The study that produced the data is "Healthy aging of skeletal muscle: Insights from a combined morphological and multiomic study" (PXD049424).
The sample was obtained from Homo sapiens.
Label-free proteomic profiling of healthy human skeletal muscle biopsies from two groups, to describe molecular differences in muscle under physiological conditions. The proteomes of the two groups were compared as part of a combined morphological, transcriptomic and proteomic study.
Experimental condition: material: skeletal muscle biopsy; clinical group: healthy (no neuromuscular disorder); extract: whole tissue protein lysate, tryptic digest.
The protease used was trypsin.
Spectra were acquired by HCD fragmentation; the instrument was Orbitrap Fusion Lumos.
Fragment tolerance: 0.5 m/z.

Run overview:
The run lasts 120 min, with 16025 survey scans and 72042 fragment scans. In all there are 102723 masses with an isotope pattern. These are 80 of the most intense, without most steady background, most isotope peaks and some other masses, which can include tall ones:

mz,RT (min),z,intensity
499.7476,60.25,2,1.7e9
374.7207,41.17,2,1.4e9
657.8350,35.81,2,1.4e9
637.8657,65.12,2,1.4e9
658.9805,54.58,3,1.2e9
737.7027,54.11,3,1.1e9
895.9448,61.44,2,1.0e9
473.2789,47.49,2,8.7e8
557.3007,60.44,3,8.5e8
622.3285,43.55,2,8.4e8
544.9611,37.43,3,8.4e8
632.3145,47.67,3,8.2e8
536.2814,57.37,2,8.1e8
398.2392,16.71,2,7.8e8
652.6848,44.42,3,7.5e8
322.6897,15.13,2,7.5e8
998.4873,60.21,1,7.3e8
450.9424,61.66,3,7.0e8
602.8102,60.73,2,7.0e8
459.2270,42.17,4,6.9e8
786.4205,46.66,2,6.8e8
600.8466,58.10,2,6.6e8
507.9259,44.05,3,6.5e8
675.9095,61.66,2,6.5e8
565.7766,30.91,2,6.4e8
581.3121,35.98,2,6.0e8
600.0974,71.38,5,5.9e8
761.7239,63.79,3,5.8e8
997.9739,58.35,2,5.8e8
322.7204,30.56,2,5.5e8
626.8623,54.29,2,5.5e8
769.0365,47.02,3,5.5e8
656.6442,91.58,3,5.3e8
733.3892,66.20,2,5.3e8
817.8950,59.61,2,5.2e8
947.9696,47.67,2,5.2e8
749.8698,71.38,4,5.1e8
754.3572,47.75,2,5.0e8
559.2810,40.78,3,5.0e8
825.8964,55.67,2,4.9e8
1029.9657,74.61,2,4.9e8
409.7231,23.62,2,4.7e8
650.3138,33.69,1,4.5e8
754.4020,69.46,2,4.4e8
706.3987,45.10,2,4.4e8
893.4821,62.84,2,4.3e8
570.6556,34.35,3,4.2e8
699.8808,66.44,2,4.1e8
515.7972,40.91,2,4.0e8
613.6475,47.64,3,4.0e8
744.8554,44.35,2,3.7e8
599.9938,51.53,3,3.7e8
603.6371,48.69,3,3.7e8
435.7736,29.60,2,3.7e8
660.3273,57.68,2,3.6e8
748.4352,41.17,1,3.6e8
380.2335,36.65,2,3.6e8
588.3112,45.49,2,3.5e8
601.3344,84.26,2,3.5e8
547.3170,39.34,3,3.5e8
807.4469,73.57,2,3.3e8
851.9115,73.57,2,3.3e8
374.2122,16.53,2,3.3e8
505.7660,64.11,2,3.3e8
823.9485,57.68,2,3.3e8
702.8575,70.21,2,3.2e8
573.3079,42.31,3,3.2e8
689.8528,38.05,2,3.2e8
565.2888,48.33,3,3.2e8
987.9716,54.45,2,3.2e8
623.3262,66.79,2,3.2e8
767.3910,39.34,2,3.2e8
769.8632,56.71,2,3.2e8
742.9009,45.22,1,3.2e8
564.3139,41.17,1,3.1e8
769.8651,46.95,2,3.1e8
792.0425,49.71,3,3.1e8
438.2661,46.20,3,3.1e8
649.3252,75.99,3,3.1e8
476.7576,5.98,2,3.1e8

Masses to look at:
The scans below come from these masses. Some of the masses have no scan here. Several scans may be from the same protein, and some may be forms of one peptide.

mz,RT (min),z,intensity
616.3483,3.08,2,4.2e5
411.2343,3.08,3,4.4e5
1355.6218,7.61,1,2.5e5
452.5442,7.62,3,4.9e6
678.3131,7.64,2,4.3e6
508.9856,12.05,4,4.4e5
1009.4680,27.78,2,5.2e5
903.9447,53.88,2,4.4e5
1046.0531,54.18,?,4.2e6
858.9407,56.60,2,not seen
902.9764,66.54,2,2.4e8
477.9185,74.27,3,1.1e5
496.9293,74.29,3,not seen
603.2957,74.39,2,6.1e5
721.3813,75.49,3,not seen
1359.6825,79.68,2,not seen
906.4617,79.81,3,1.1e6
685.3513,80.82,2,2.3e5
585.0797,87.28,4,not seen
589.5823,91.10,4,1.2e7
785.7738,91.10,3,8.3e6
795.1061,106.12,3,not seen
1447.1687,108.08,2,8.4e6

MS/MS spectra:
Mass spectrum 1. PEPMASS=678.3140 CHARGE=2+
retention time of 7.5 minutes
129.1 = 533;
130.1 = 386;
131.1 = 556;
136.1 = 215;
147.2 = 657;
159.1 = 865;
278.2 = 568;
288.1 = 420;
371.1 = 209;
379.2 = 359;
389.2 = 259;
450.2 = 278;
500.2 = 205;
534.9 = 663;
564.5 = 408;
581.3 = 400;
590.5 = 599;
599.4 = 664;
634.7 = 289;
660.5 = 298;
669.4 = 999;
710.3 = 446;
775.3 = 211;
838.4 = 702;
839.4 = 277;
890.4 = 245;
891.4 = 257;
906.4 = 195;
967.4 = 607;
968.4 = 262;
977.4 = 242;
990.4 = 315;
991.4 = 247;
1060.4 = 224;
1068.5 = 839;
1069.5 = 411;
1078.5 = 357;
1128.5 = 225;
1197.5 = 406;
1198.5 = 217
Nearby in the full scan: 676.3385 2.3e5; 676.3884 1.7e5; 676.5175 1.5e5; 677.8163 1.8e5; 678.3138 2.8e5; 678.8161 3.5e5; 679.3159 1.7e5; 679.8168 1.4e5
Peptide: SAETEKEMATMK (confidence 99%)
Protein: Myosin-2 (MYH2, Q9UKX2) (or a close relative)
Peak assignments:
129.1 = 533 y1-H2O;
130.1 = 386 ?;
131.1 = 556 a2;
136.1 = 215 ?;
147.2 = 657 y1;
159.1 = 865 b2;
278.2 = 568 y2;
288.1 = 420 b3;
371.1 = 209 b4-H2O;
379.2 = 359 y3;
389.2 = 259 b4;
450.2 = 278 y4;
500.2 = 205 b5-H2O;
534.9 = 663 y9^2;
564.5 = 408 ?;
581.3 = 400 y5;
590.5 = 599 ?;
599.4 = 664 y10^2;
634.7 = 289 y11^2;
660.5 = 298 ?;
669.4 = 999 parent-H2O^2;
710.3 = 446 y6;
775.3 = 211 b7;
838.4 = 702 y7;
839.4 = 277 y7 13C;
890.4 = 245 ?;
891.4 = 257 ?;
906.4 = 195 b8;
967.4 = 607 y8;
968.4 = 262 y8 13C;
977.4 = 242 b9;
990.4 = 315 ?;
991.4 = 247 ?;
1060.4 = 224 b10-H2O;
1068.5 = 839 y9;
1069.5 = 411 y9 13C;
1078.5 = 357 b10;
1128.5 = 225 ?;
1197.5 = 406 y10;
1198.5 = 217 y10 13C

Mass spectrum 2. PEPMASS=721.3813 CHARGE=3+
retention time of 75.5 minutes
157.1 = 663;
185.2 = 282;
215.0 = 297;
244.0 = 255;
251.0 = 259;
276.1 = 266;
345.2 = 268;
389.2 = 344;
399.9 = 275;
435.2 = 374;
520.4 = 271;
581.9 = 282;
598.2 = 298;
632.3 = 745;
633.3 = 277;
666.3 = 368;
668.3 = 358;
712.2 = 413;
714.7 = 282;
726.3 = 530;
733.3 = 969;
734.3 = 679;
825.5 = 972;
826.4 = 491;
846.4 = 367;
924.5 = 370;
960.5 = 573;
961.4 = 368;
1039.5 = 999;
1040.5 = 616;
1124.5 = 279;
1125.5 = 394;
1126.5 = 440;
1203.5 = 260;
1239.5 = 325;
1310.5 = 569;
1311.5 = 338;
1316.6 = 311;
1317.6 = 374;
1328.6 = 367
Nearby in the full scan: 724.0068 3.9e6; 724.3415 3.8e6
Peptide: ALIHYAGVVDYNITGWLEK (confidence 99%)
Protein: Myosin-2 (MYH2, Q9UKX2)
Peak assignments:
157.1 = 663 a2;
185.2 = 282 b2;
215.0 = 297 ?;
244.0 = 255 ?;
251.0 = 259 ?;
276.1 = 266 y2;
345.2 = 268 ?;
389.2 = 344 y3;
399.9 = 275 ?;
435.2 = 374 b4;
520.4 = 271 b10^2;
581.9 = 282 ?;
598.2 = 298 b5;
632.3 = 745 y5;
633.3 = 277 y5 13C;
666.3 = 368 ?;
668.3 = 358 ?;
712.2 = 413 ?;
714.7 = 282 ?;
726.3 = 530 b7;
733.3 = 969 y6;
734.3 = 679 ?;
825.5 = 972 b8;
826.4 = 491 b8 13C;
846.4 = 367 y7;
924.5 = 370 b9;
960.5 = 573 y8;
961.4 = 368 y8 13C;
1039.5 = 999 b10;
1040.5 = 616 b10 13C;
1124.5 = 279 ?;
1125.5 = 394 ?;
1126.5 = 440 ?;
1203.5 = 260 ?;
1239.5 = 325 ?;
1310.5 = 569 ?;
1311.5 = 338 ?;
1316.6 = 311 b12;
1317.6 = 374 ?;
1328.6 = 367 ?

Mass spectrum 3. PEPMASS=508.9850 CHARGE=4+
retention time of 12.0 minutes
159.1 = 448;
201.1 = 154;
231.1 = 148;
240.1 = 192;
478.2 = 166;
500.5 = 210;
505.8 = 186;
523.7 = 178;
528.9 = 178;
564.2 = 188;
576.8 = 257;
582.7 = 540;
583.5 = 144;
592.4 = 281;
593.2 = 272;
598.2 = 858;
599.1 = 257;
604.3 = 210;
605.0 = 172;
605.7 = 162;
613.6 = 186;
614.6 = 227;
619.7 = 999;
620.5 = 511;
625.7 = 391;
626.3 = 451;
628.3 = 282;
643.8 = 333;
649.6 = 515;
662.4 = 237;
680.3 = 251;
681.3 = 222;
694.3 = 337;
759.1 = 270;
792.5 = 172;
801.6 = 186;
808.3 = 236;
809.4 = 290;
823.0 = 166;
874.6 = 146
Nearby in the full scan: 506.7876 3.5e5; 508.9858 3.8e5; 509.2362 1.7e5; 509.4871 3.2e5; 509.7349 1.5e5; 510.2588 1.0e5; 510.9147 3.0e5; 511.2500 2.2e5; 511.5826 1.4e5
Peptide: SAETEKEMATM[Oxidation]KEEFQK (confidence 95%)
Protein: Myosin-2 (MYH2, Q9UKX2) (or a close relative)
Peak assignments:
159.1 = 448 b2;
201.1 = 154 ?;
231.1 = 148 ?;
240.1 = 192 ?;
478.2 = 166 y7^2;
500.5 = 210 ?;
505.8 = 186 ?;
523.7 = 178 ?;
528.9 = 178 y8^2;
564.2 = 188 y9^2;
576.8 = 257 ?;
582.7 = 540 y14^3;
583.5 = 144 ?;
592.4 = 281 ?;
593.2 = 272 ?;
598.2 = 858 ?;
599.1 = 257 ?;
604.3 = 210 b11-H2O^2;
605.0 = 172 ?;
605.7 = 162 ?;
613.6 = 186 b11^2;
614.6 = 227 ?;
619.7 = 999 ?;
620.5 = 511 ?;
625.7 = 391 y15^3;
626.3 = 451 ?;
628.3 = 282 b6-H2O;
643.8 = 333 ?;
649.6 = 515 y16^3;
662.4 = 237 ?;
680.3 = 251 y5;
681.3 = 222 ?;
694.3 = 337 y11^2;
759.1 = 270 ?;
792.5 = 172 ?;
801.6 = 186 ?;
808.3 = 236 y6;
809.4 = 290 ?;
823.0 = 166 y13^2;
874.6 = 146 ?

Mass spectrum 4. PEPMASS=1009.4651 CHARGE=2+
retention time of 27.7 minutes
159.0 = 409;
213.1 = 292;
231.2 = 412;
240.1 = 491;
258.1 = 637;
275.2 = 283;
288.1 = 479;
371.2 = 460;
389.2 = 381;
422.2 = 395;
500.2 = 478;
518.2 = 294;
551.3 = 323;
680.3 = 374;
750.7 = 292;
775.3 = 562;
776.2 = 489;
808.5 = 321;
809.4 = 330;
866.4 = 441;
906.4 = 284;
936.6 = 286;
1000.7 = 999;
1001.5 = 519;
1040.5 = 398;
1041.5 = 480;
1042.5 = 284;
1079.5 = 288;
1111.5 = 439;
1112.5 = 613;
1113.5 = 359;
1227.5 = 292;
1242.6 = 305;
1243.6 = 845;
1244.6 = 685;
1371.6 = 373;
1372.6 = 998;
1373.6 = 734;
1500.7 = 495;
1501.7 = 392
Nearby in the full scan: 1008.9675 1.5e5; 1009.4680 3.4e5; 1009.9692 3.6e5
Peptide: SAETEKEMATMKEEFQK isolated at M+1 (confidence 65%)
Protein: Myosin-2 (MYH2, Q9UKX2) (or a close relative), if the peptide is right
Peak assignments:
159.0 = 409 b2;
213.1 = 292 ?;
231.2 = 412 ?;
240.1 = 491 ?;
258.1 = 637 ?;
275.2 = 283 y2;
288.1 = 479 b3;
371.2 = 460 b4-H2O;
389.2 = 381 b4;
422.2 = 395 y3;
500.2 = 478 b5-H2O;
518.2 = 294 b5;
551.3 = 323 y4;
680.3 = 374 y5;
750.7 = 292 y12^2;
775.3 = 562 b7;
776.2 = 489 ?;
808.5 = 321 y6;
809.4 = 330 ?;
866.4 = 441 ?;
906.4 = 284 b8;
936.6 = 286 ?;
1000.7 = 999 ?;
1001.5 = 519 ?;
1040.5 = 398 y8;
1041.5 = 480 ?;
1042.5 = 284 ?;
1079.5 = 288 ?;
1111.5 = 439 y9;
1112.5 = 613 ?;
1113.5 = 359 ?;
1227.5 = 292 ?;
1242.6 = 305 y10;
1243.6 = 845 ?;
1244.6 = 685 ?;
1371.6 = 373 y11;
1372.6 = 998 ?;
1373.6 = 734 ?;
1500.7 = 495 ?;
1501.7 = 392 ?

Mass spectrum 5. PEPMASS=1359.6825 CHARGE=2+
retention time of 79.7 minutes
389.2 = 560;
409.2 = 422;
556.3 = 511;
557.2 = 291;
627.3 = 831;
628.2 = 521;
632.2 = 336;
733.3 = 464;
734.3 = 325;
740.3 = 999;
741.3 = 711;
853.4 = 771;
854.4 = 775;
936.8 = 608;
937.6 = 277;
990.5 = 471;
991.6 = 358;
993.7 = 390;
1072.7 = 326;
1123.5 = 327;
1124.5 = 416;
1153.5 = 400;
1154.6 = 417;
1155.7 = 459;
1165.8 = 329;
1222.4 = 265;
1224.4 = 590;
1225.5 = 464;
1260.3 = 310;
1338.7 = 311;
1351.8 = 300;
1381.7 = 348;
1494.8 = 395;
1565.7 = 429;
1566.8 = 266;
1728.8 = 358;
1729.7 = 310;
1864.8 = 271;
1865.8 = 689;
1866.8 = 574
Relative to scan 2, this peptide measures about 556.23 Da heavier. Shared peaks include that scan's y3, y5 and y6.
Peptide: AEAHFALIHYAGVVDYN[Deamidated]ITGWLEK (confidence 70%)
Protein: Myosin-2 (MYH2, Q9UKX2), if the peptide is right
Peak assignments:
389.2 = 560 y3;
409.2 = 422 b4;
556.3 = 511 b5;
557.2 = 291 ?;
627.3 = 831 b6;
628.2 = 521 ?;
632.2 = 336 y5;
733.3 = 464 y6;
734.3 = 325 ?;
740.3 = 999 b7;
741.3 = 711 ?;
853.4 = 771 b8;
854.4 = 775 ?;
936.8 = 608 ?;
937.6 = 277 ?;
990.5 = 471 b9;
991.6 = 358 b9 13C;
993.7 = 390 b18^2;
1072.7 = 326 b20^2;
1123.5 = 327 ?;
1124.5 = 416 y9;
1153.5 = 400 b10;
1154.6 = 417 ?;
1155.7 = 459 y20^2;
1165.8 = 329 b21^2;
1222.4 = 265 y10-NH3 or b22^2;
1224.4 = 590 y21^2 or b11;
1225.5 = 464 ?;
1260.3 = 310 ?;
1338.7 = 311 y11;
1351.8 = 300 ?;
1381.7 = 348 ?;
1494.8 = 395 y13;
1565.7 = 429 y14;
1566.8 = 266 y14 13C;
1728.8 = 358 y15;
1729.7 = 310 y15 13C;
1864.8 = 271 ?;
1865.8 = 689 y16;
1866.8 = 574 y16 13C

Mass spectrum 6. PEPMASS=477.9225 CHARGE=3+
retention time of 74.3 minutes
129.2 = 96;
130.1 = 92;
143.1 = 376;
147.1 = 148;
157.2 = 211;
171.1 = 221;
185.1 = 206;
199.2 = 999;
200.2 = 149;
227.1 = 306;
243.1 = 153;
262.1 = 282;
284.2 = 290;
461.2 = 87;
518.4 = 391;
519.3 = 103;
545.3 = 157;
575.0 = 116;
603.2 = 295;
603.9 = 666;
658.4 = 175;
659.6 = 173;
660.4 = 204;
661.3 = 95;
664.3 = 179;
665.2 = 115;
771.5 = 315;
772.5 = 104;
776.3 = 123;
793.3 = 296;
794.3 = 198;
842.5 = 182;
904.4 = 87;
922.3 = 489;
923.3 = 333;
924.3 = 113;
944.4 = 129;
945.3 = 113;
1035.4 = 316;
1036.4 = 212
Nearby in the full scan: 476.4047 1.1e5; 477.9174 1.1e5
Peptide: LLGLLEEMRDDK (confidence 99%)
Protein: Myosin-2 (MYH2, Q9UKX2)
Peak assignments:
129.2 = 96 ?;
130.1 = 92 ?;
143.1 = 376 ?;
147.1 = 148 y1;
157.2 = 211 ?;
171.1 = 221 ?;
185.1 = 206 ?;
199.2 = 999 a2;
200.2 = 149 ?;
227.1 = 306 b2;
243.1 = 153 ?;
262.1 = 282 y2;
284.2 = 290 b3;
461.2 = 87 ?;
518.4 = 391 y8^2;
519.3 = 103 ?;
545.3 = 157 ?;
575.0 = 116 y9^2;
603.2 = 295 y10^2;
603.9 = 666 ?;
658.4 = 175 ?;
659.6 = 173 ?;
660.4 = 204 ?;
661.3 = 95 ?;
664.3 = 179 y5;
665.2 = 115 ?;
771.5 = 315 ?;
772.5 = 104 ?;
776.3 = 123 y6-NH3;
793.3 = 296 y6;
794.3 = 198 ?;
842.5 = 182 ?;
904.4 = 87 y7-H2O;
922.3 = 489 y7;
923.3 = 333 y7 13C;
924.3 = 113 ?;
944.4 = 129 ?;
945.3 = 113 ?;
1035.4 = 316 y8;
1036.4 = 212 y8 13C

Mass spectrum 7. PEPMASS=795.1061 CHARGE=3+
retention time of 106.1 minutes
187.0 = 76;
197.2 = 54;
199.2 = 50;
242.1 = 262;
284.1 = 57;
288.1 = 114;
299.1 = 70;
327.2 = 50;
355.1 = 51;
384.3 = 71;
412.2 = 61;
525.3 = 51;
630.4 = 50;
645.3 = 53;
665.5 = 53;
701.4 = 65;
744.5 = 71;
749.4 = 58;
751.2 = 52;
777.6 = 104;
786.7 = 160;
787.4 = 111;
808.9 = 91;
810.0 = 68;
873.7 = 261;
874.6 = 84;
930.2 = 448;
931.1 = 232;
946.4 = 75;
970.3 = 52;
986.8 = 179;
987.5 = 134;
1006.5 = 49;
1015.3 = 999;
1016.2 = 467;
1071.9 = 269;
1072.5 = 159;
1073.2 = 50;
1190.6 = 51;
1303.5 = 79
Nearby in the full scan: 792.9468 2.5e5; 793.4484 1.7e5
Peptide: AGLLGLLEEMRDDK[Formyl]LAQLITR (confidence 80%)
Protein: Myosin-2 (MYH2, Q9UKX2), if the peptide is right
Peak assignments:
187.0 = 76 ?;
197.2 = 54 ?;
199.2 = 50 ?;
242.1 = 262 b3;
284.1 = 57 ?;
288.1 = 114 ?;
299.1 = 70 ?;
327.2 = 50 a4;
355.1 = 51 b4;
384.3 = 71 ?;
412.2 = 61 b5;
525.3 = 51 b6;
630.4 = 50 y5;
645.3 = 53 ?;
665.5 = 53 ?;
701.4 = 65 y6;
744.5 = 71 y12^2;
749.4 = 58 b8-H2O;
751.2 = 52 ?;
777.6 = 104 ?;
786.7 = 160 ?;
787.4 = 111 ?;
808.9 = 91 y13^2;
810.0 = 68 ?;
873.7 = 261 y14^2;
874.6 = 84 ?;
930.2 = 448 y15^2;
931.1 = 232 ?;
946.4 = 75 ?;
970.3 = 52 ?;
986.8 = 179 y16^2;
987.5 = 134 ?;
1006.5 = 49 ?;
1015.3 = 999 y17^2;
1016.2 = 467 ?;
1071.9 = 269 y18^2;
1072.5 = 159 ?;
1073.2 = 50 ?;
1190.6 = 51 ?;
1303.5 = 79 ?

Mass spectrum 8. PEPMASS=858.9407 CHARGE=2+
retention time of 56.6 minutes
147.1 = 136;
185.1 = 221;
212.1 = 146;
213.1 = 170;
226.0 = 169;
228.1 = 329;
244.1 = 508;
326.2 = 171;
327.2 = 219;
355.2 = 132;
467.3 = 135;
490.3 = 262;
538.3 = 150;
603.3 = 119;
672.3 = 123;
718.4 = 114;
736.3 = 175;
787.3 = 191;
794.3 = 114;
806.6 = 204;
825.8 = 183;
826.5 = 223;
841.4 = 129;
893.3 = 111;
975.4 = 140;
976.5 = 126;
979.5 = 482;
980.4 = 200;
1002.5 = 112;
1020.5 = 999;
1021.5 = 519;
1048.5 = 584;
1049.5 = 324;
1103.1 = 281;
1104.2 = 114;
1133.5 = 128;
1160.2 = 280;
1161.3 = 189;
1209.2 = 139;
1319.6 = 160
Peptide: unknown

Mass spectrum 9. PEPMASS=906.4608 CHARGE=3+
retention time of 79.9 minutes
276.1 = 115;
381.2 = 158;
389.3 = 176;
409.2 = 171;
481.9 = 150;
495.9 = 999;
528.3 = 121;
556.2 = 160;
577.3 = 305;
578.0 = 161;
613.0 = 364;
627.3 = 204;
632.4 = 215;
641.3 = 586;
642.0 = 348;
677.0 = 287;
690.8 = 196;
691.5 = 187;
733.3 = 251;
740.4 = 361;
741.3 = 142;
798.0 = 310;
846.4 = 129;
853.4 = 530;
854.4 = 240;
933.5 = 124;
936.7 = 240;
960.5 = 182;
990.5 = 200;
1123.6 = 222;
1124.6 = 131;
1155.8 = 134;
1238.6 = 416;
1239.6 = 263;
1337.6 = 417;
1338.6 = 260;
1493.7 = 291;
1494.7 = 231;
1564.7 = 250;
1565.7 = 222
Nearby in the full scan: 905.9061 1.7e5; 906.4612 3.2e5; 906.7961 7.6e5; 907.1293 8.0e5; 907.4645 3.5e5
Relative to scan 2, this peptide measures about 555.24 Da heavier. Recurring here: that scan's y2, y3, y5, y6, y7 and y8. Shifted by that mass, divided by the ion's charge: that scan's b4 to 990.5 (b9 here), b10^2 to 798.0 (b15^2 here).
Peptide: AEAHFALIHYAGVVDYNITGWLEK (confidence 99%)
Protein: Myosin-2 (MYH2, Q9UKX2)
Peak assignments:
276.1 = 115 y2;
381.2 = 158 a4;
389.3 = 176 y3;
409.2 = 171 b4;
481.9 = 150 ?;
495.9 = 999 b9^2;
528.3 = 121 a5;
556.2 = 160 b5;
577.3 = 305 b10^2;
578.0 = 161 ?;
613.0 = 364 b11^2;
627.3 = 204 b6;
632.4 = 215 y5;
641.3 = 586 b12^2;
642.0 = 348 ?;
677.0 = 287 ?;
690.8 = 196 b13^2;
691.5 = 187 ?;
733.3 = 251 y6;
740.4 = 361 b7 or b14^2;
741.3 = 142 ?;
798.0 = 310 b15^2;
846.4 = 129 y7;
853.4 = 530 b8;
854.4 = 240 b8 13C;
933.5 = 124 ?;
936.7 = 240 b17^2;
960.5 = 182 y8;
990.5 = 200 b9;
1123.6 = 222 y9;
1124.6 = 131 y9 13C;
1155.8 = 134 ?;
1238.6 = 416 y10;
1239.6 = 263 y10 13C;
1337.6 = 417 y11;
1338.6 = 260 y11 13C;
1493.7 = 291 y13;
1494.7 = 231 y13 13C;
1564.7 = 250 y14;
1565.7 = 222 y14 13C

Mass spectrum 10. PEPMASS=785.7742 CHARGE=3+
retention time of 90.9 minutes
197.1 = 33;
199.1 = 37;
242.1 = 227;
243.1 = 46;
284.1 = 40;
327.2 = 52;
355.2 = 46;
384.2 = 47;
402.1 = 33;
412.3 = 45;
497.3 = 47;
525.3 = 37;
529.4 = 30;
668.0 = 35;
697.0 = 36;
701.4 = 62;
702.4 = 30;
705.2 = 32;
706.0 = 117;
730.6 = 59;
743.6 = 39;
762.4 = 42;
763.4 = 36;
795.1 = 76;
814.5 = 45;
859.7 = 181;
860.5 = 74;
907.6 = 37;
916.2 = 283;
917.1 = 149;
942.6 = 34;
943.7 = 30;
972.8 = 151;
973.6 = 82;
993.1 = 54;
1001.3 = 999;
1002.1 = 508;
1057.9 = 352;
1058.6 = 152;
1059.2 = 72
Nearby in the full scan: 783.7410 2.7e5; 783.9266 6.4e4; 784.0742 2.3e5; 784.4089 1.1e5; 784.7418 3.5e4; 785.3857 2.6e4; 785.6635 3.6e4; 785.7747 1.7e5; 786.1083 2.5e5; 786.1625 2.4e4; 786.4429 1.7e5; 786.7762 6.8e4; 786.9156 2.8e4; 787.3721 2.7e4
Peptide: AGLLGLLEEMRDDKLAQLITR (confidence 99%)
Protein: Myosin-2 (MYH2, Q9UKX2)
Peak assignments:
197.1 = 33 ?;
199.1 = 37 ?;
242.1 = 227 b3;
243.1 = 46 ?;
284.1 = 40 ?;
327.2 = 52 a4;
355.2 = 46 b4;
384.2 = 47 ?;
402.1 = 33 ?;
412.3 = 45 b5;
497.3 = 47 ?;
525.3 = 37 b6;
529.4 = 30 y9^2;
668.0 = 35 ?;
697.0 = 36 ?;
701.4 = 62 y6;
702.4 = 30 y6 13C;
705.2 = 32 ?;
706.0 = 117 ?;
730.6 = 59 y12^2;
743.6 = 39 ?;
762.4 = 42 ?;
763.4 = 36 ?;
795.1 = 76 y13^2;
814.5 = 45 y7;
859.7 = 181 y14^2;
860.5 = 74 ?;
907.6 = 37 ?;
916.2 = 283 y15^2;
917.1 = 149 ?;
942.6 = 34 y8;
943.7 = 30 ?;
972.8 = 151 y16^2;
973.6 = 82 ?;
993.1 = 54 ?;
1001.3 = 999 y17^2;
1002.1 = 508 ?;
1057.9 = 352 y18^2;
1058.6 = 152 ?;
1059.2 = 72 ?

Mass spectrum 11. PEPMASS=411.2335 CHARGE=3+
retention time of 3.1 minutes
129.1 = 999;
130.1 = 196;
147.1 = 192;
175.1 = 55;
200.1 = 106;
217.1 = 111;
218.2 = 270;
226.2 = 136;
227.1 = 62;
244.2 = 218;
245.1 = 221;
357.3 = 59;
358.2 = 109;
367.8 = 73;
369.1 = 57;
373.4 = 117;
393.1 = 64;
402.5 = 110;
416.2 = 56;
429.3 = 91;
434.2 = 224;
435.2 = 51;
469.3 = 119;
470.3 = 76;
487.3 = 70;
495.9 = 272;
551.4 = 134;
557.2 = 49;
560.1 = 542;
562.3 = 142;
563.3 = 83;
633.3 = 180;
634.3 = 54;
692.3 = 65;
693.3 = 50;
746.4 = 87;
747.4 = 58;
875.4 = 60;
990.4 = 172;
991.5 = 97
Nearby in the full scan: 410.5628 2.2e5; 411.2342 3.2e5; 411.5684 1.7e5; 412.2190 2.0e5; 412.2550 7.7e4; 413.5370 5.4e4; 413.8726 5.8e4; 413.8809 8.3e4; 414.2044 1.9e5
Peptide: IKDELAKSEAK (confidence 99%)
Protein: Myosin-2 (MYH2, Q9UKX2)
Peak assignments:
129.1 = 999 y1-H2O;
130.1 = 196 ?;
147.1 = 192 y1;
175.1 = 55 ?;
200.1 = 106 y2-H2O;
217.1 = 111 ?;
218.2 = 270 y2;
226.2 = 136 ?;
227.1 = 62 ?;
244.2 = 218 ?;
245.1 = 221 ?;
357.3 = 59 b3;
358.2 = 109 ?;
367.8 = 73 ?;
369.1 = 57 ?;
373.4 = 117 ?;
393.1 = 64 ?;
402.5 = 110 ?;
416.2 = 56 y4-H2O;
429.3 = 91 y8-H2O^2;
434.2 = 224 y4;
435.2 = 51 y4 13C;
469.3 = 119 b4-NH3;
470.3 = 76 ?;
487.3 = 70 ?;
495.9 = 272 y9^2;
551.4 = 134 ?;
557.2 = 49 ?;
560.1 = 542 y10^2;
562.3 = 142 y5;
563.3 = 83 ?;
633.3 = 180 y6;
634.3 = 54 y6 13C;
692.3 = 65 ?;
693.3 = 50 ?;
746.4 = 87 y7;
747.4 = 58 ?;
875.4 = 60 y8;
990.4 = 172 y9;
991.5 = 97 y9 13C

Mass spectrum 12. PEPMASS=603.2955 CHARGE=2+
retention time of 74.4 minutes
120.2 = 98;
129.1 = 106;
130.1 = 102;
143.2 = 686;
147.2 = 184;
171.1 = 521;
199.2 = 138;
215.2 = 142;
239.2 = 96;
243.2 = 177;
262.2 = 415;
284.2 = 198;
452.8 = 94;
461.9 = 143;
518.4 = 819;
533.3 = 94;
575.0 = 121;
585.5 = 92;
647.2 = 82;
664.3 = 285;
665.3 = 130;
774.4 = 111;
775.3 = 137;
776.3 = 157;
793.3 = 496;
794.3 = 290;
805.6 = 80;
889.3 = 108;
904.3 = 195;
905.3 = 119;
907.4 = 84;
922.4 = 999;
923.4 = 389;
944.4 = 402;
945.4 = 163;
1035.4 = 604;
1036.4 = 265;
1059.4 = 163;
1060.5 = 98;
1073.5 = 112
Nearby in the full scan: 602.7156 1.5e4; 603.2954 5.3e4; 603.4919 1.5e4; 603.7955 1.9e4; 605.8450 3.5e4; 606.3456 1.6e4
Relative to scan 6, this peptide measures about 226.17 Da lighter. The peaks in common include scan 6's y1, y2, y5, y6, y7, y8, y8^2 and y9^2.
Peptide: GLLEEMRDDK (confidence 99%)
Protein: Myosin-2 (MYH2, Q9UKX2)
Peak assignments:
120.2 = 98 ?;
129.1 = 106 y1-H2O;
130.1 = 102 ?;
143.2 = 686 a2;
147.2 = 184 y1;
171.1 = 521 b2;
199.2 = 138 ?;
215.2 = 142 ?;
239.2 = 96 ?;
243.2 = 177 ?;
262.2 = 415 y2;
284.2 = 198 b3;
452.8 = 94 y7-H2O^2;
461.9 = 143 y7^2;
518.4 = 819 y8^2;
533.3 = 94 y4;
575.0 = 121 y9^2;
585.5 = 92 ?;
647.2 = 82 y5-NH3;
664.3 = 285 y5;
665.3 = 130 y5 13C;
774.4 = 111 ?;
775.3 = 137 y6-H2O;
776.3 = 157 y6-NH3;
793.3 = 496 y6;
794.3 = 290 y6 13C;
805.6 = 80 ?;
889.3 = 108 ?;
904.3 = 195 y7-H2O;
905.3 = 119 ?;
907.4 = 84 ?;
922.4 = 999 y7;
923.4 = 389 y7 13C;
944.4 = 402 b8;
945.4 = 163 b8 13C;
1035.4 = 604 y8;
1036.4 = 265 y8 13C;
1059.4 = 163 b9;
1060.5 = 98 b9 13C;
1073.5 = 112 ?

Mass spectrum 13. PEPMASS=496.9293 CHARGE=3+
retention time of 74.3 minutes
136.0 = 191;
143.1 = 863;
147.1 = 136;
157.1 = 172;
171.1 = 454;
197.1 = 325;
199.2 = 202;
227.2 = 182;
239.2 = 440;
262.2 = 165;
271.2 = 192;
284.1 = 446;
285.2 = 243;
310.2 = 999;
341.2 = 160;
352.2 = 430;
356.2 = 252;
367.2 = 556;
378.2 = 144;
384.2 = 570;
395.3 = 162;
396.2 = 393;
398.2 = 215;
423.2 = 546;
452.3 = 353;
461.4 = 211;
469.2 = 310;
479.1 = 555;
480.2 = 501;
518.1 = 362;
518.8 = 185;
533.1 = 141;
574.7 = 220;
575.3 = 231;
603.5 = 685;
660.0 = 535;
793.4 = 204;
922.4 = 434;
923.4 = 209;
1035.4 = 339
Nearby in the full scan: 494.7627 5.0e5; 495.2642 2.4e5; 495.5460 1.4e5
Against scan 6, this peptide measures about 57.02 Da heavier. Recurring here: that scan's y1, y2, y6, y7, y8, y8^2, y9^2 and y10^2. Moved by the same mass: scan 6's b3 to 341.2 (b4 here).
Peptide: GLLGLLEEMRDDK (confidence 99%)
Protein: Myosin-2 (MYH2, Q9UKX2)
Peak assignments:
136.0 = 191 ?;
143.1 = 863 a2;
147.1 = 136 y1;
157.1 = 172 ?;
171.1 = 454 b2;
197.1 = 325 ?;
199.2 = 202 ?;
227.2 = 182 ?;
239.2 = 440 ?;
262.2 = 165 y2;
271.2 = 192 ?;
284.1 = 446 b3 or b6^2;
285.2 = 243 ?;
310.2 = 999 ?;
341.2 = 160 b4;
352.2 = 430 ?;
356.2 = 252 ?;
367.2 = 556 ?;
378.2 = 144 ?;
384.2 = 570 ?;
395.3 = 162 ?;
396.2 = 393 ?;
398.2 = 215 ?;
423.2 = 546 ?;
452.3 = 353 ?;
461.4 = 211 ?;
469.2 = 310 ?;
479.1 = 555 b9^2;
480.2 = 501 ?;
518.1 = 362 y8^2;
518.8 = 185 ?;
533.1 = 141 y4;
574.7 = 220 ?;
575.3 = 231 y9^2;
603.5 = 685 y10^2;
660.0 = 535 y11^2;
793.4 = 204 y6;
922.4 = 434 y7;
923.4 = 209 y7 13C;
1035.4 = 339 y8

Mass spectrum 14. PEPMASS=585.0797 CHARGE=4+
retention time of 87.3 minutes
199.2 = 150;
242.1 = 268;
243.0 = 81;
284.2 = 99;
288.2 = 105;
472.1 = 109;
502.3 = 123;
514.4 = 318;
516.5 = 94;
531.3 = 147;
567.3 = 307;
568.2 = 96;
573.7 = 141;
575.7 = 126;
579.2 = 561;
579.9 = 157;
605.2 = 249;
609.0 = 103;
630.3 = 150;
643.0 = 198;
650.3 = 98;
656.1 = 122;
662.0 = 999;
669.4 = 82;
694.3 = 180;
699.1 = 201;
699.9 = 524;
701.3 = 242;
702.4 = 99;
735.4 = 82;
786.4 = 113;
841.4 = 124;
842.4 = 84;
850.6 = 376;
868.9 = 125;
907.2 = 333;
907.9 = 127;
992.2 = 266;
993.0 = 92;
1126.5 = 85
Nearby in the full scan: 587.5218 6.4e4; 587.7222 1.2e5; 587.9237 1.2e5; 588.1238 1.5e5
Peptide: AGLLGLLEEMRDD[Dehydrated]KLAQLITR (confidence 40%); or AGLLGLLEEMRD[Dehydrated]DKLAQLITR (confidence 35%); or AGLLGLLEE[Dehydrated]MRDDKLAQLITR (confidence 5%); or AGLLGLLE[Dehydrated]EMRDDKLAQLITR (confidence 5%)
The site of the modification is ambiguous.
Protein: Myosin-2 (MYH2, Q9UKX2)
Peak assignments (best match):
199.2 = 150 ?;
242.1 = 268 b3;
243.0 = 81 ?;
284.2 = 99 ?;
288.2 = 105 ?;
472.1 = 109 y8^2;
502.3 = 123 y4;
514.4 = 318 b10^2;
516.5 = 94 ?;
531.3 = 147 ?;
567.3 = 307 y14^3;
568.2 = 96 ?;
573.7 = 141 ?;
575.7 = 126 ?;
579.2 = 561 ?;
579.9 = 157 ?;
605.2 = 249 y15^3;
609.0 = 103 ?;
630.3 = 150 y5;
643.0 = 198 y16^3;
650.3 = 98 b12^2 or b18^3;
656.1 = 122 y11^2;
662.0 = 999 y17^3;
669.4 = 82 ?;
694.3 = 180 ?;
699.1 = 201 ?;
699.9 = 524 y18^3;
701.3 = 242 y6;
702.4 = 99 y6 13C;
735.4 = 82 ?;
786.4 = 113 ?;
841.4 = 124 y14-H2O^2;
842.4 = 84 ?;
850.6 = 376 y14^2;
868.9 = 125 ?;
907.2 = 333 y15^2;
907.9 = 127 ?;
992.2 = 266 y17^2;
993.0 = 92 ?;
1126.5 = 85 ?

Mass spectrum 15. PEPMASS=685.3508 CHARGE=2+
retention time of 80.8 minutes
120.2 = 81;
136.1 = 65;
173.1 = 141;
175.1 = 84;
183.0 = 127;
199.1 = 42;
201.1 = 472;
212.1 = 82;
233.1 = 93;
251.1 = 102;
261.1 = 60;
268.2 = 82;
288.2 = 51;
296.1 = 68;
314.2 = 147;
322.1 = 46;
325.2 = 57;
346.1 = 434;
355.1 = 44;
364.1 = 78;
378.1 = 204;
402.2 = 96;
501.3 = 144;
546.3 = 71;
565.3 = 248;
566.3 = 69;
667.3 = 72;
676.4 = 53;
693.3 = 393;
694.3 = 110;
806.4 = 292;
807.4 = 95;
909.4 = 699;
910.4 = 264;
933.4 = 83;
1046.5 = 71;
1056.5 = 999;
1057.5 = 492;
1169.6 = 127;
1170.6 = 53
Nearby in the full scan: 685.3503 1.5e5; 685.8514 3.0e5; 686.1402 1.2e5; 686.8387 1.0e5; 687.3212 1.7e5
Peptide: EAIFCIQYNIR (confidence 99%)
Protein: Myosin-2 (MYH2, Q9UKX2)
Peak assignments:
120.2 = 81 imm. F;
136.1 = 65 imm. Y;
173.1 = 141 a2;
175.1 = 84 y1;
183.0 = 127 b2-H2O;
199.1 = 42 ?;
201.1 = 472 b2;
212.1 = 82 ?;
233.1 = 93 ?;
251.1 = 102 ?;
261.1 = 60 ?;
268.2 = 82 ?;
288.2 = 51 y2;
296.1 = 68 b3-H2O;
314.2 = 147 b3;
322.1 = 46 ?;
325.2 = 57 ?;
346.1 = 434 ?;
355.1 = 44 ?;
364.1 = 78 ?;
378.1 = 204 ?;
402.2 = 96 y3;
501.3 = 144 ?;
546.3 = 71 b5-H2O;
565.3 = 248 y4;
566.3 = 69 y4 13C;
667.3 = 72 ?;
676.4 = 53 ?;
693.3 = 393 y5;
694.3 = 110 y5 13C;
806.4 = 292 y6;
807.4 = 95 y6 13C;
909.4 = 699 y7;
910.4 = 264 y7 13C;
933.4 = 83 ?;
1046.5 = 71 ?;
1056.5 = 999 y8;
1057.5 = 492 y8 13C;
1169.6 = 127 y9;
1170.6 = 53 y9 13C

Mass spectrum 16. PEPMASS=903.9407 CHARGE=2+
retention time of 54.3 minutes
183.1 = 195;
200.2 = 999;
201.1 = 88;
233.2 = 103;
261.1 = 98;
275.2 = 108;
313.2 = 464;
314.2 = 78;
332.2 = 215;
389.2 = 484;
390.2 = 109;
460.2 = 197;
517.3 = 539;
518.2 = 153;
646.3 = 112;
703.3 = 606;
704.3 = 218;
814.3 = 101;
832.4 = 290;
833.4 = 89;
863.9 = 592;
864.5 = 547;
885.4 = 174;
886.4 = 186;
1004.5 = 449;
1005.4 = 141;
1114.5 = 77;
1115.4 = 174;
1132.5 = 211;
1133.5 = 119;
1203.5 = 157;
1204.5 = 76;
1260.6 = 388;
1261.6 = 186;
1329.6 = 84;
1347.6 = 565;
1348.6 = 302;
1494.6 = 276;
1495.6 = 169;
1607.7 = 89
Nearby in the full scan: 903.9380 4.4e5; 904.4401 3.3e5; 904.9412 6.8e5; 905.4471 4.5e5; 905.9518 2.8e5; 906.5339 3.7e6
Peptide: AQLFSGAQTAEGEGAGGGAK (confidence 90%)
Protein: Myosin-2 (MYH2, Q9UKX2)
Peak assignments:
183.1 = 195 b2-NH3;
200.2 = 999 b2 or y2-H2O;
201.1 = 88 ?;
233.2 = 103 ?;
261.1 = 98 ?;
275.2 = 108 y3;
313.2 = 464 b3;
314.2 = 78 ?;
332.2 = 215 y4;
389.2 = 484 y5;
390.2 = 109 y5 13C;
460.2 = 197 y6 or b4;
517.3 = 539 y7;
518.2 = 153 y7 13C;
646.3 = 112 y8;
703.3 = 606 y9;
704.3 = 218 y9 13C;
814.3 = 101 y10-H2O;
832.4 = 290 y10;
833.4 = 89 y10 13C;
863.9 = 592 ?;
864.5 = 547 ?;
885.4 = 174 y11-H2O;
886.4 = 186 b9-H2O or y11-NH3;
1004.5 = 449 y12;
1005.4 = 141 y12 13C;
1114.5 = 77 y13-H2O;
1115.4 = 174 y13-NH3;
1132.5 = 211 y13;
1133.5 = 119 y13 13C;
1203.5 = 157 y14;
1204.5 = 76 y14 13C;
1260.6 = 388 y15;
1261.6 = 186 y15 13C;
1329.6 = 84 b14-H2O or y16-H2O;
1347.6 = 565 y16;
1348.6 = 302 y16 13C;
1494.6 = 276 y17;
1495.6 = 169 y17 13C;
1607.7 = 89 y18

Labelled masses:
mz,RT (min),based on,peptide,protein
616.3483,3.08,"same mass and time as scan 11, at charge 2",IKDELAKSEAK,MYH2
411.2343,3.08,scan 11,IKDELAKSEAK,MYH2
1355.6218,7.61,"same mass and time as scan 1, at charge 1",SAETEKEMATMK,MYH2 (or a close relative)
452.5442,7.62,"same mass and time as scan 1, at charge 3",SAETEKEMATMK,MYH2 (or a close relative)
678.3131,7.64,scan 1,SAETEKEMATMK,MYH2 (or a close relative)
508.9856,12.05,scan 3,SAETEKEMATM[Oxidation]KEEFQK,MYH2 (or a close relative)
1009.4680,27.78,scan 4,SAETEKEMATMKEEFQK isolated at M+1 (uncertain),"MYH2 (or a close relative), if the peptide is right"
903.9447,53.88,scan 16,AQLFSGAQTAEGEGAGGGAK,MYH2
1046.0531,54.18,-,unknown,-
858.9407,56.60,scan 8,unknown,-
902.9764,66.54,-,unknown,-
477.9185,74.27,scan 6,LLGLLEEMRDDK,MYH2
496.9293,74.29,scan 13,GLLGLLEEMRDDK,MYH2
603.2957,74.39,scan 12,GLLEEMRDDK,MYH2
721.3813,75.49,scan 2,ALIHYAGVVDYNITGWLEK,MYH2
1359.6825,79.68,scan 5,AEAHFALIHYAGVVDYN[Deamidated]ITGWLEK (uncertain),"MYH2, if the peptide is right"
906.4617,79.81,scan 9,AEAHFALIHYAGVVDYNITGWLEK,MYH2
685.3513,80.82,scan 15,EAIFCIQYNIR,MYH2
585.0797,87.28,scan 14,AGLLGLLEEMRDD[Dehydrated]KLAQLITR (site uncertain),MYH2
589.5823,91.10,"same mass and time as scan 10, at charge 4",AGLLGLLEEMRDDKLAQLITR,MYH2
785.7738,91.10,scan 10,AGLLGLLEEMRDDKLAQLITR,MYH2
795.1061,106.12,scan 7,AGLLGLLEEMRDDK[Formyl]LAQLITR (uncertain),"MYH2, if the peptide is right"
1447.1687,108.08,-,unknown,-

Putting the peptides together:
- Scans 1, 2, 3, 6, 9, 10, 11, 12, 13, 14, 15 and 16: 11 peptides of Myosin-2 (MYH2, Q9UKX2). These scans cover residues 576-599, 621-640, 773-793, 815-825 and 848-875 of its 1941 residues. 2 of the peptides could also come from a close relative. Scans 4, 5 and 7 may belong here too.